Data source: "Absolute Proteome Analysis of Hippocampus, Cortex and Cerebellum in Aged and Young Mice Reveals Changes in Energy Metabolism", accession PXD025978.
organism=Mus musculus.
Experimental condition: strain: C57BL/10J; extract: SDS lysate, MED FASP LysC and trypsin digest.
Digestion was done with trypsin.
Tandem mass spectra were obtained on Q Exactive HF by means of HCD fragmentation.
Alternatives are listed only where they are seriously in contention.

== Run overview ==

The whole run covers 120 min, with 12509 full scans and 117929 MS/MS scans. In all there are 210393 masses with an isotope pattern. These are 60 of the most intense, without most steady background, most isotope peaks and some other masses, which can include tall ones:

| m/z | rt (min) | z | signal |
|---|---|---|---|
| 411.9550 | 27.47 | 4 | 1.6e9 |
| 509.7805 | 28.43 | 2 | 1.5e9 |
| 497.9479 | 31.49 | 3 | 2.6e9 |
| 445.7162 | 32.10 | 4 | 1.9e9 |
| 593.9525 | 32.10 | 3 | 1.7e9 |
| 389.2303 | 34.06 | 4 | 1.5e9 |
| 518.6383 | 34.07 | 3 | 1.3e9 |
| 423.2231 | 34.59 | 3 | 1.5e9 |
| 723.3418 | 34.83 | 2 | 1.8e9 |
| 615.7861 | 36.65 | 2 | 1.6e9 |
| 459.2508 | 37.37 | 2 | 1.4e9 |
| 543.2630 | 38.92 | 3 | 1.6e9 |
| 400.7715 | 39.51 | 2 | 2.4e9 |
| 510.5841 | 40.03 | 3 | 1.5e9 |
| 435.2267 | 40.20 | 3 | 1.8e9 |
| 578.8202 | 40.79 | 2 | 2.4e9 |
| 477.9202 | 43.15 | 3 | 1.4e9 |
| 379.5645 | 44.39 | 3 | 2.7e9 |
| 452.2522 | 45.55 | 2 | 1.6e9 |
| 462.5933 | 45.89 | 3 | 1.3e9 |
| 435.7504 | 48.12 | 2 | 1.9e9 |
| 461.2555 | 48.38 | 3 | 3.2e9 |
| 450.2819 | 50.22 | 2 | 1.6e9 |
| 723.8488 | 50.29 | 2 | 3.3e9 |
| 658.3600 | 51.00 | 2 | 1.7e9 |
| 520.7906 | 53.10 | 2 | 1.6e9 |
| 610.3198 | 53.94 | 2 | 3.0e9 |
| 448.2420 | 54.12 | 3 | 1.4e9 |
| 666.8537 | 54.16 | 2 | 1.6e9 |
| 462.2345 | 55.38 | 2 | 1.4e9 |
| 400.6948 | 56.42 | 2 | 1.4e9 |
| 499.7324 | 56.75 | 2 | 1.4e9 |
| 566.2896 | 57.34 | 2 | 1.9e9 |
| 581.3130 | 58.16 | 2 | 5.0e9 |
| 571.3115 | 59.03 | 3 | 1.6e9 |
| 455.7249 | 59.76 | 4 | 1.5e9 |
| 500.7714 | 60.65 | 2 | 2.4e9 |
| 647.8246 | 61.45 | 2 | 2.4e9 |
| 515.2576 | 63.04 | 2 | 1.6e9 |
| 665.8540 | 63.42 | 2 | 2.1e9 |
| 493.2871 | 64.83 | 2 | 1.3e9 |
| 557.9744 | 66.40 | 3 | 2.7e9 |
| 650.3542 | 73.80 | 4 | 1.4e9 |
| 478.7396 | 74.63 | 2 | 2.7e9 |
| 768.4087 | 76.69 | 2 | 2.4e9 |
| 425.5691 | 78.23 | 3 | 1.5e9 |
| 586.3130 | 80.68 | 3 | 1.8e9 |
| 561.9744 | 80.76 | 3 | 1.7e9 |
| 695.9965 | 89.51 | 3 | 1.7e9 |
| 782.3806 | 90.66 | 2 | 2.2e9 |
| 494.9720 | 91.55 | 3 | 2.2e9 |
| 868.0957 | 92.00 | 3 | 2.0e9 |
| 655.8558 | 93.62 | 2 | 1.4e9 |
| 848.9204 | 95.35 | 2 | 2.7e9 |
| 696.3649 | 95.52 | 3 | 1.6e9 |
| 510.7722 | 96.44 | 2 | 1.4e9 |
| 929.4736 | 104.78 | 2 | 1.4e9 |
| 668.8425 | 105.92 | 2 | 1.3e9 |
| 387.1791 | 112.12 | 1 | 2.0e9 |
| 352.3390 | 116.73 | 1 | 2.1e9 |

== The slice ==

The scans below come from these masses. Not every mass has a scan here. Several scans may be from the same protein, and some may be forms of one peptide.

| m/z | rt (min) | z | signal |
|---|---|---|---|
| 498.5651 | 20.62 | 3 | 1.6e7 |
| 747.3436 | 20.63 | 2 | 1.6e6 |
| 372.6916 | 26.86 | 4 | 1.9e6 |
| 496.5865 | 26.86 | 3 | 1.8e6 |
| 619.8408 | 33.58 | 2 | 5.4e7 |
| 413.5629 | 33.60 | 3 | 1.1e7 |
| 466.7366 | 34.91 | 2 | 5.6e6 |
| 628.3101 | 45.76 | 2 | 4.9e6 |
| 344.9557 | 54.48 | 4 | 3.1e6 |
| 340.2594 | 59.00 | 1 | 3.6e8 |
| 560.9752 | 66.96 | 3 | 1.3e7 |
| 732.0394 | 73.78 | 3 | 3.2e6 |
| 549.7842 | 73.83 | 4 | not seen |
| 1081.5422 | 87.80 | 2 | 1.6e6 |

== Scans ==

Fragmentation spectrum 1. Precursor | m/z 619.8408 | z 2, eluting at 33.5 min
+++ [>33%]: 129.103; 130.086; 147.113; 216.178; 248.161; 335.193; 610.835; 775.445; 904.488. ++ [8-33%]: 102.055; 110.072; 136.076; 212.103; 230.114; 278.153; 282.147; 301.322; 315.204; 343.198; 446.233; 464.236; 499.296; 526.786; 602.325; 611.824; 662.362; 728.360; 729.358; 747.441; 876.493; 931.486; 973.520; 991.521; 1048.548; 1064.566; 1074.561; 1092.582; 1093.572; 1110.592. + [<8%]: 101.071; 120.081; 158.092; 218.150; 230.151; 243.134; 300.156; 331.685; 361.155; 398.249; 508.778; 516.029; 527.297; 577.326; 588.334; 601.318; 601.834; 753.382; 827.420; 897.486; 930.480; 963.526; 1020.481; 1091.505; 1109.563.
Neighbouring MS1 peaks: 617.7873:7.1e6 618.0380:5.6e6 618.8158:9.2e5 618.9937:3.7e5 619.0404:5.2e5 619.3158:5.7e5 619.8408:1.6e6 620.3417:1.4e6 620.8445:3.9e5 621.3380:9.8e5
Proposed peptide: RIQTYLESTK
Reliability: 0.99
Other possibilities: none close
From: UMP-CMP kinase (Cmpk1, Q9DBP5)
Matched peaks: 147.11 [y1+], 248.16 [y2+], 335.19 [y3+], 464.24 [y4+], 398.25 [b3+], 499.30 [b4+], 662.36 [b5+], 331.69 [b5++], 775.45 [b6+], 904.49 [b7+], 991.52 [b8+], 129.10 [y1-H2O+], 130.09 [y1-NH3+], 230.15 [y2-H2O+], 1064.57 [y9-H2O+], 973.52 [b8-H2O+], 1074.56 [b9-H2O+], 876.49 [a7+], 963.53 [a8+], 610.84 [parent-H2O++], 212.10 [internal QT-H2O], 230.11 [internal QT], 243.13 [internal LE], 343.20 [internal IQT], 101.07 [immonium Q], 102.06 [immonium E], 136.08 [immonium Y]

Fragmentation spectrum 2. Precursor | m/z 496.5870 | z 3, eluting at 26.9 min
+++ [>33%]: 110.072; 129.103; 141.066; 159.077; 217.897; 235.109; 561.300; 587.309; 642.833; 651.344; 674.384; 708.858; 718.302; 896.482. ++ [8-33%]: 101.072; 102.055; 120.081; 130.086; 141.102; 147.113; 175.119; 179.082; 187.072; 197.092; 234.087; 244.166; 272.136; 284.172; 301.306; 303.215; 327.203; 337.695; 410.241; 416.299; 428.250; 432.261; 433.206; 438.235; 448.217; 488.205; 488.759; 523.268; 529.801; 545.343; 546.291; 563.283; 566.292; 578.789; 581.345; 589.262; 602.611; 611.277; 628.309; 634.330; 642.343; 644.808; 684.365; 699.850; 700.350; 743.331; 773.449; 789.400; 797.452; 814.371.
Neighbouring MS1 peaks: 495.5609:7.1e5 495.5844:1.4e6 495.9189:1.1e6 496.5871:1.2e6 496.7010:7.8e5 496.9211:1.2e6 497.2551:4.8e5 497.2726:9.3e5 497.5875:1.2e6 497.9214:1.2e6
Proposed peptide: ADQDRLDLEERK
Reliability: 0.99
Other possibilities: none close
From: Structural maintenance of chromosomes protein 1A (Smc1a, Q9CU62)
Matched peaks: 147.11 [y1+], 303.22 [y2+], 432.26 [y3+], 561.30 [y4+], 674.38 [y5+], 337.70 [y5++], 529.80 [y8++], 587.31 [y9++], 651.34 [y10++], 708.86 [y11++], 187.07 [b2+], 814.37 [b7+], 129.10 [y1-H2O+], 130.09 [y1-NH3+], 642.34 [y10-H2O++], 642.83 [y10-NH3++], 699.85 [y11-H2O++], 700.35 [y11-NH3++], 159.08 [a2+], 101.07 [immonium Q], 102.06 [immonium E]
Looks chimeric with: RDSETEVEELRK, charge 3, m/z 497.59; its peaks: 272.14 [b2+], 416.30 [y3+], 545.34 [y4+], 589.26 [b5+], 718.30 [b6+], 773.45 [y6+]

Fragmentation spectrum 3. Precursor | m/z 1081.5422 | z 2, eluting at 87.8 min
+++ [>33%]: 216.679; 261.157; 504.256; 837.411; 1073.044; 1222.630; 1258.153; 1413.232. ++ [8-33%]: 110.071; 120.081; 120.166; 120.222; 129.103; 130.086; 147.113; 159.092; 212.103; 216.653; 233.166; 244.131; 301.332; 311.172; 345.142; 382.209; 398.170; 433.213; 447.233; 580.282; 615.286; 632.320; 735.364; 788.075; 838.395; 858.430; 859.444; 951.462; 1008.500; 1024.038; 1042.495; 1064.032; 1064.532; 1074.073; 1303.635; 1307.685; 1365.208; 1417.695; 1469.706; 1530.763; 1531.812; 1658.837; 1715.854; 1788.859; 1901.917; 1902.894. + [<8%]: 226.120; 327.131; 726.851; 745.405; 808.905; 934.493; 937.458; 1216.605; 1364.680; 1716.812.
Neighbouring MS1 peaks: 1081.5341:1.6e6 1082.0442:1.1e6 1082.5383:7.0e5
Proposed peptide: FLIDGFPRNQDNLQGWNK
Reliability: 0.99
Other possibilities: none close
From: UMP-CMP kinase (Cmpk1, Q9DBP5)
Matched peaks: 147.11 [y1+], 447.23 [y3+], 504.26 [y4+], 632.32 [y5+], 745.41 [y6+], 859.44 [y7+], 1469.71 [y12+], 735.36 [y12++], 808.91 [y13++], 837.41 [y14++], 1788.86 [y15+], 261.16 [b2+], 1303.64 [b11+], 1417.70 [b12+], 1530.76 [b13+], 1658.84 [b14+], 1715.85 [b15+], 858.43 [b15++], 1901.92 [b16+], 951.46 [b16++], 1008.50 [b17++], 129.10 [y1-H2O+], 130.09 [y1-NH3+], 244.13 [y2-NH3+], 615.29 [y5-NH3+], 726.85 [y12-NH3++], 233.17 [a2+], 1073.04 [parent-NH3++], 120.08 [immonium F], 159.09 [immonium W]

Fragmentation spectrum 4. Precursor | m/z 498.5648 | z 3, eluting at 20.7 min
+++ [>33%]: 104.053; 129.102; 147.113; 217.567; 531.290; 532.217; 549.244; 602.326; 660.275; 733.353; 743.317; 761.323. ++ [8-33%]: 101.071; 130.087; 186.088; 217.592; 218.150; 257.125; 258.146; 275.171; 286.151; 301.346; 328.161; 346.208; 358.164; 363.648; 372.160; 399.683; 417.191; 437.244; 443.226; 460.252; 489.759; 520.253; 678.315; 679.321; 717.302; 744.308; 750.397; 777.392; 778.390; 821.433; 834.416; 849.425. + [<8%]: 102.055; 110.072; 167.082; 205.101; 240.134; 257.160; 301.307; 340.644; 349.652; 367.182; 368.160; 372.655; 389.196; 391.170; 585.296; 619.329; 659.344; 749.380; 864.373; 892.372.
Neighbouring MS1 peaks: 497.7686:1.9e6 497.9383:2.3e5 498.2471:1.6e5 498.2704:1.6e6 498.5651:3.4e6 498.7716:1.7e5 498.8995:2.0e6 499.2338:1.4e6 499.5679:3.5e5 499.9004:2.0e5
Proposed peptide: REMDQTMAANAQK
Reliability: 0.99
Other possibilities: none close
From: UMP-CMP kinase (Cmpk1, Q9DBP5)
Matched peaks: 147.11 [y1+], 275.17 [y2+], 346.21 [y3+], 460.25 [y4+], 531.29 [y5+], 602.33 [y6+], 367.18 [y7++], 834.42 [y8+], 286.15 [b2+], 417.19 [b3+], 532.22 [b4+], 660.28 [b5+], 761.32 [b6+], 892.37 [b7+], 129.10 [y1-H2O+], 130.09 [y1-NH3+], 257.16 [y2-H2O+], 258.15 [y2-NH3+], 443.23 [y4-NH3+], 585.30 [y6-NH3+], 743.32 [b6-H2O+], 372.16 [b6-H2O++], 372.66 [b6-NH3++], 389.20 [a3+], 864.37 [a7+], 186.09 [internal AN], 257.13 [internal AAN], 328.16 [internal AANA], 101.07 [immonium Q], 102.06 [immonium E], 104.05 [immonium M]

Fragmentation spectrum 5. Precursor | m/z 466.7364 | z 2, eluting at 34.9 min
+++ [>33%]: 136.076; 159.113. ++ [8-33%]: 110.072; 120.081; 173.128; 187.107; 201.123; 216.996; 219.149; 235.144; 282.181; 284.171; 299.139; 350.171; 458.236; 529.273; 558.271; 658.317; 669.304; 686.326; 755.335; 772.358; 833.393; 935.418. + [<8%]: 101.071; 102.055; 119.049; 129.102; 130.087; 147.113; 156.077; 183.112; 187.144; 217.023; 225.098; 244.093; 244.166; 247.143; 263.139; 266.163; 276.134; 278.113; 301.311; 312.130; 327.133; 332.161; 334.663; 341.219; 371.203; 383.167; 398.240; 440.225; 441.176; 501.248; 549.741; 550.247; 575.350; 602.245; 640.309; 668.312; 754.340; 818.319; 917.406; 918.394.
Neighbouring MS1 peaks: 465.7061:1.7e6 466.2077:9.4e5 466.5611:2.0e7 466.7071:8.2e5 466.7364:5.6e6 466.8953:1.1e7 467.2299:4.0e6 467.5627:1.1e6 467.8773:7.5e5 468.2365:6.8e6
Proposed peptide: VFQGCGPPK
Reliability: 0.99
Other possibilities: none close
From: Glypican-4 (Gpc4, P51655)
Matched peaks: 147.11 [y1+], 244.17 [y2+], 341.22 [y3+], 398.24 [y4+], 501.25 [y5+], 558.27 [y6+], 686.33 [y7+], 833.39 [y8+], 247.14 [b2+], 129.10 [y1-H2O+], 130.09 [y1-NH3+], 669.30 [y7-NH3+], 219.15 [a2+], 101.07 [immonium Q], 120.08 [immonium F]

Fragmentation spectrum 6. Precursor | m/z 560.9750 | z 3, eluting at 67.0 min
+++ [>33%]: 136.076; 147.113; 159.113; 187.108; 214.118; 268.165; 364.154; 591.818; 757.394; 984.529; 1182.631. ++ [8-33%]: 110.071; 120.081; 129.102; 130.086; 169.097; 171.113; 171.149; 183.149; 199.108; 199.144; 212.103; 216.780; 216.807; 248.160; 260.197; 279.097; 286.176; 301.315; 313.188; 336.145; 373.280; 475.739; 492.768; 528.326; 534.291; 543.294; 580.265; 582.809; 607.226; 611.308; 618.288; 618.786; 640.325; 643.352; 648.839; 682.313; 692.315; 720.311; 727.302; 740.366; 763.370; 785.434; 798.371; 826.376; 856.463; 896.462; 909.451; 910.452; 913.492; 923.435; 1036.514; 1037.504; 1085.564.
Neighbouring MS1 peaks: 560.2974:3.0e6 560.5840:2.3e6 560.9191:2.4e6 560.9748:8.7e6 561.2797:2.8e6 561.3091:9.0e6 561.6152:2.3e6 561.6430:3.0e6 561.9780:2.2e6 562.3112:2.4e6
Proposed peptide: VSVVNPTAQCTHALLK
Reliability: 0.99
Other possibilities: none close
From: Glypican-4 (Gpc4, P51655)
Matched peaks: 147.11 [y1+], 260.20 [y2+], 373.28 [y3+], 785.43 [y7+], 913.49 [y8+], 984.53 [y9+], 492.77 [y9++], 543.29 [y10++], 1182.63 [y11+], 591.82 [y11++], 648.84 [y12++], 187.11 [b2+], 286.18 [b3+], 129.10 [y1-H2O+], 130.09 [y1-NH3+], 896.46 [y8-NH3+], 534.29 [y10-H2O++], 582.81 [y11-H2O++], 640.33 [y12-NH3++], 169.10 [b2-H2O+], 268.17 [b3-H2O+], 159.11 [a2+], 171.11 [internal PT-CO], 171.15 [internal VV-CO], 199.11 [internal PT], 199.14 [internal VV], 212.10 [internal NP], 214.12 [internal VN], 313.19 [internal VVN], 110.07 [immonium H]

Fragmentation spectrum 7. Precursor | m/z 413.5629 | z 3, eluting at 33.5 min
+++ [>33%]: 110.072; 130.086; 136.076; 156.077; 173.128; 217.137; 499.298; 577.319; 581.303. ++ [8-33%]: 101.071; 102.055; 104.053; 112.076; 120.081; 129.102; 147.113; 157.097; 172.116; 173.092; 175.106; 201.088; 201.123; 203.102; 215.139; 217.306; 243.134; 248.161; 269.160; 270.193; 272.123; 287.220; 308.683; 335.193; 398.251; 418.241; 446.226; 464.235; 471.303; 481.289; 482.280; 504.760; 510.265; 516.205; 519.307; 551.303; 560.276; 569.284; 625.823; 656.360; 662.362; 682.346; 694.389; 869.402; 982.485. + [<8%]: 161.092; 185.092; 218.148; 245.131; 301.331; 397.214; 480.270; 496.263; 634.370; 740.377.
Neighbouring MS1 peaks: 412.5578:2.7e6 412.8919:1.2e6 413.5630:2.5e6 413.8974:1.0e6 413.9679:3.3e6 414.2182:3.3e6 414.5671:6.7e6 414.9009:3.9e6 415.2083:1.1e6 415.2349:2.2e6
Same neutral mass as scan 1, at another charge and at about the same time. Recurring here: that scan's b3+, b4+, b5+, y1+, y2+, y3+ and y4+.
Proposed peptide: RIQTYLESTK
Reliability: 0.99
Other possibilities: none close
From: UMP-CMP kinase (Cmpk1, Q9DBP5)
Matched peaks: 147.11 [y1+], 248.16 [y2+], 335.19 [y3+], 464.24 [y4+], 577.32 [y5+], 740.38 [y6+], 270.19 [b2+], 398.25 [b3+], 499.30 [b4+], 662.36 [b5+], 496.26 [b8++], 129.10 [y1-H2O+], 130.09 [y1-NH3+], 446.23 [y4-H2O+], 481.29 [b4-H2O+], 471.30 [a4+], 634.37 [a5+], 101.07 [immonium Q], 102.06 [immonium E], 136.08 [immonium Y]

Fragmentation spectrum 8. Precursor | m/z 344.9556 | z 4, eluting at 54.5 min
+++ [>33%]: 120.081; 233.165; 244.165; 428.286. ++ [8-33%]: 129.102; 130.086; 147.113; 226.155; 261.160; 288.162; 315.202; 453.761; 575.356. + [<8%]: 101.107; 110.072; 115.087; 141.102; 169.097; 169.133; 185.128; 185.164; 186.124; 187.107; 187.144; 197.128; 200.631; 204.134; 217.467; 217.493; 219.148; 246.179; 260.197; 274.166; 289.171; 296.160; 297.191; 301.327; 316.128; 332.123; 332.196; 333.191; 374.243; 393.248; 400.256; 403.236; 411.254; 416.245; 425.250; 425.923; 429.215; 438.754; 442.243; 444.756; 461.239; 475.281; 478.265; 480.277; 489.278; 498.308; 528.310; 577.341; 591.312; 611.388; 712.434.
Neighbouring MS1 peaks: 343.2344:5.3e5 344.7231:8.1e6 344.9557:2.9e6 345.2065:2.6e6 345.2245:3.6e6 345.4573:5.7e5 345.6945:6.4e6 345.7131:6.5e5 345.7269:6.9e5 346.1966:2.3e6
Proposed peptide: TLRDLIHGAPVGK
Reliability: 0.90
Other possibilities: none close
From: Structural maintenance of chromosomes protein 1A (Smc1a, Q9CU62)
Matched peaks: 147.11 [y1+], 204.13 [y2+], 400.26 [y4+], 200.63 [y4++], 528.31 [y6+], 333.19 [y7++], 425.92 [y12+++], 186.12 [b3++], 712.43 [b6+], 425.25 [b7++], 453.76 [b8++], 489.28 [b9++], 129.10 [y1-H2O+], 130.09 [y1-NH3+], 187.11 [y2-NH3+], 197.13 [b2-H2O+], 416.25 [b7-H2O++], 444.76 [b8-H2O++], 480.28 [b9-H2O++], 187.14 [a2+], 101.11 [immonium K], 110.07 [immonium H]

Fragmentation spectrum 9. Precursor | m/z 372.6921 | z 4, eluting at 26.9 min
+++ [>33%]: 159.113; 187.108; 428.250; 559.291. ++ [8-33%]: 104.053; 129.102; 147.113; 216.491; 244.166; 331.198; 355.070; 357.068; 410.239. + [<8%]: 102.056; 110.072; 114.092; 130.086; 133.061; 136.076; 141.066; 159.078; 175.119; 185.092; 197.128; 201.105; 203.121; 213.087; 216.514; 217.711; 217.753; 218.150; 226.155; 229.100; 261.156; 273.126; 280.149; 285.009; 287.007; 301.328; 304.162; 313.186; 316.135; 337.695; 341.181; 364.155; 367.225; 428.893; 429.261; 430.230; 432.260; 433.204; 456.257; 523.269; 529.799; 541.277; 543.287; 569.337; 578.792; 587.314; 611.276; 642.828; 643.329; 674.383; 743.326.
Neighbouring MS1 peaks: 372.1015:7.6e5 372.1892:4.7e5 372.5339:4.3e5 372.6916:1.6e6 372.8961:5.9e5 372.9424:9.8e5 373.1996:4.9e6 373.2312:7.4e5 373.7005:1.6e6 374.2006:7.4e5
The same neutral mass as scan 2, at another charge and at about the same time. Shared peaks include scan 2's y1+, y3+, y5+, y5++, y8++ and y9++.
Proposed peptide: ADQDRLDLEERK
Reliability: 0.90
Other possibilities: none close
From: Structural maintenance of chromosomes protein 1A (Smc1a, Q9CU62)
Matched peaks: 147.11 [y1+], 432.26 [y3+], 674.38 [y5+], 337.70 [y5++], 529.80 [y8++], 587.31 [y9++], 129.10 [y1-H2O+], 130.09 [y1-NH3+], 543.29 [y4-H2O+], 642.83 [y10-NH3++], 159.08 [a2+], 102.06 [immonium E], 643.33 [y10-NH3++ iso1]

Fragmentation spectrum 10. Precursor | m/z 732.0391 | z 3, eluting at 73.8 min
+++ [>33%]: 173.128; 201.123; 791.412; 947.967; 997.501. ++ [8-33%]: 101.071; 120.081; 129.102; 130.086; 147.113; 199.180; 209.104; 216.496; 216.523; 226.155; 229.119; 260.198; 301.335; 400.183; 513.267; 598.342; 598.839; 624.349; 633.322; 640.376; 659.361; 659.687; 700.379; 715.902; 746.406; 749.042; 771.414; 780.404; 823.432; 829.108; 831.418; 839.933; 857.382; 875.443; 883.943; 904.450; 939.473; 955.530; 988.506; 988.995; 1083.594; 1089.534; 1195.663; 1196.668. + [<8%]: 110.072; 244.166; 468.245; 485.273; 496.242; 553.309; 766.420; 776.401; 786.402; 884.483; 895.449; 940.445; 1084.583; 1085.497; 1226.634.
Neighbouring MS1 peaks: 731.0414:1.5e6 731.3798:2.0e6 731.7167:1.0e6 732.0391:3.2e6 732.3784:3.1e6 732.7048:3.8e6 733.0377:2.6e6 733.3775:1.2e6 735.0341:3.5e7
Proposed peptide: TVVSEQCNHLQAIFASRYK
Reliability: 0.99
Other possibilities: none close
From: Glypican-4 (Gpc4, P51655)
Matched peaks: 147.11 [y1+], 553.31 [y4+], 624.35 [y5+], 771.41 [y6+], 884.48 [y7+], 955.53 [y8+], 1083.59 [y9+], 1196.67 [y10+], 598.84 [y10++], 839.93 [y14++], 904.45 [y15++], 947.97 [y16++], 997.50 [y17++], 201.12 [b2+], 129.10 [y1-H2O+], 130.09 [y1-NH3+], 831.42 [y14-NH3++], 895.45 [y15-H2O++], 988.51 [y17-H2O++], 989.00 [y17-NH3++], 173.13 [a2+], 101.07 [immonium Q], 110.07 [immonium H], 120.08 [immonium F]
Looks chimeric with: VAGM[Oxidation]DVELTVEER, charge 2, m/z 732.36; its peaks: 633.32 [y5+], 746.41 [y6+], 875.44 [y7+], 1089.53 [y9+]

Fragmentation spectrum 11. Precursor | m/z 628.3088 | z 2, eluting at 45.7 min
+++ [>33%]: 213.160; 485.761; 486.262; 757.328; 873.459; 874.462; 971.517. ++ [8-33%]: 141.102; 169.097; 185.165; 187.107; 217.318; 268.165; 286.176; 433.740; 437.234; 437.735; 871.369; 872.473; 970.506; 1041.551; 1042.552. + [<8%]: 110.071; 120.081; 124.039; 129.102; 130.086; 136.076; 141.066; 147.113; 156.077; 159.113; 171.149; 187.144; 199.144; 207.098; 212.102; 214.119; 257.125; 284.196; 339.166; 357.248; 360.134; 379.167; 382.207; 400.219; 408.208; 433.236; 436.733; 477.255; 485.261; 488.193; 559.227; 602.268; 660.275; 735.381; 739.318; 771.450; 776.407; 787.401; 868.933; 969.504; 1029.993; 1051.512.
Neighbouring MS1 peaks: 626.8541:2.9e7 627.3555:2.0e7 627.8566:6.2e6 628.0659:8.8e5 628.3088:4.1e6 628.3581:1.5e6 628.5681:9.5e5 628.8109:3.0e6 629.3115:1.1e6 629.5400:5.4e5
Compared with scan 6, this peptide measures about 425.30 Da lighter. Recurring here: that scan's b2+ and b3+. Moved by the same mass, divided by the ion's charge: scan 6's y7+ to 360.13 (y3+ here), y8+ to 488.19 (y4+ here), y9+ to 559.23 (y5+ here), y11+ to 757.33 (y7+ here), y11++ to 379.17 (y7++ here).
Proposed peptide: VSVVNPTAQCTH
Reliability: 0.99
Other possibilities: none close
From: Glypican-4 (Gpc4, P51655)
Matched peaks: 156.08 [y1+], 257.13 [y2+], 360.13 [y3+], 488.19 [y4+], 559.23 [y5+], 660.28 [y6+], 757.33 [y7+], 379.17 [y7++], 871.37 [y8+], 187.11 [b2+], 286.18 [b3+], 739.32 [y7-H2O+], 169.10 [b2-H2O+], 268.17 [b3-H2O+], 159.11 [a2+], 400.22 [internal SVVN], 110.07 [immonium H]

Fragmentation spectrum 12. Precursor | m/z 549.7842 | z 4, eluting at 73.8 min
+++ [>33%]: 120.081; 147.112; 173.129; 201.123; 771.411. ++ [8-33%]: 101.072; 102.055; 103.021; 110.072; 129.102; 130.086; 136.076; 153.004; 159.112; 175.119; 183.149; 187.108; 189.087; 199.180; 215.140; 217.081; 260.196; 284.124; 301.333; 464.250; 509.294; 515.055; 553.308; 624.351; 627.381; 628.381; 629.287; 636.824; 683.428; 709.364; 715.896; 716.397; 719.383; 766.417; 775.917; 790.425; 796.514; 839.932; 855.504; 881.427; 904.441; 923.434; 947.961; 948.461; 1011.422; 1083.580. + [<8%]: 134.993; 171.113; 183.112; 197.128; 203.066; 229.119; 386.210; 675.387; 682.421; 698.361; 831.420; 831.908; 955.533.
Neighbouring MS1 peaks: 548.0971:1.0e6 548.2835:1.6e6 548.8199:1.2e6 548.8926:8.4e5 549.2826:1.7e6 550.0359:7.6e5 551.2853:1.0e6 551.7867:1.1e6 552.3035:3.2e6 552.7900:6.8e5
Proposed peptide: TVVSEQCNHLQAIFASRYK as its M+2 isotope
Reliability: 0.99
Other possibilities: none close
From: Glypican-4 (Gpc4, P51655)
Matched peaks: 147.11 [y1+], 553.31 [y4+], 624.35 [y5+], 771.41 [y6+], 386.21 [y6++], 955.53 [y8+], 1083.58 [y9+], 839.93 [y14++], 904.44 [y15++], 947.96 [y16++], 698.36 [y18+++], 201.12 [b2+], 129.10 [y1-H2O+], 130.09 [y1-NH3+], 831.42 [y14-NH3++], 183.11 [b2-H2O+], 173.13 [a2+], 159.11 [internal VS-CO], 187.11 [internal VS], 189.09 [internal SE-CO], 217.08 [internal SE], 101.07 [immonium Q], 102.06 [immonium E], 110.07 [immonium H], 120.08 [immonium F], 136.08 [immonium Y], 948.46 [y16++ iso1]

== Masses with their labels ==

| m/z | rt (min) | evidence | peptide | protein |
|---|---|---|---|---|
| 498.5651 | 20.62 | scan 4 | REMDQTMAANAQK | Cmpk1 |
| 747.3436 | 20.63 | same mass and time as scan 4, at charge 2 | REMDQTMAANAQK | Cmpk1 |
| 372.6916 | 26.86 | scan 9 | ADQDRLDLEERK | Smc1a |
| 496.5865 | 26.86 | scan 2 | ADQDRLDLEERK | Smc1a |
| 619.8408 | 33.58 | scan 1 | RIQTYLESTK | Cmpk1 |
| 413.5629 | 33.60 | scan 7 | RIQTYLESTK | Cmpk1 |
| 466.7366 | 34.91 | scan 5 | VFQGCGPPK | Gpc4 |
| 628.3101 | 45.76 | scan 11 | VSVVNPTAQCTH | Gpc4 |
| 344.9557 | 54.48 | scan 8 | TLRDLIHGAPVGK | Smc1a |
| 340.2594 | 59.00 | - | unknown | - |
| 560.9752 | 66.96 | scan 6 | VSVVNPTAQCTHALLK | Gpc4 |
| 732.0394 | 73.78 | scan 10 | TVVSEQCNHLQAIFASRYK | Gpc4 |
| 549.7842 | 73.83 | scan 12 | TVVSEQCNHLQAIFASRYK as its M+2 isotope | Gpc4 |
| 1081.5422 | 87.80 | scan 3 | FLIDGFPRNQDNLQGWNK | Cmpk1 |

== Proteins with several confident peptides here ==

- Scans 1, 3, 4 and 7: 3 peptides of UMP-CMP kinase (Cmpk1, Q9DBP5). These scans cover residues 74-86, 89-106 and 151-160 of its 196 residues.
- Scans 2, 8 and 9: 2 peptides of Structural maintenance of chromosomes protein 1A (Smc1a, Q9CU62). These scans cover residues 60-72 and 402-413 of its 1233 residues.
- Scans 5, 6, 10, 11 and 12: 4 peptides of Glypican-4 (Gpc4, P51655). These scans cover residues 85-103, 235-250 and 337-345 of its 557 residues.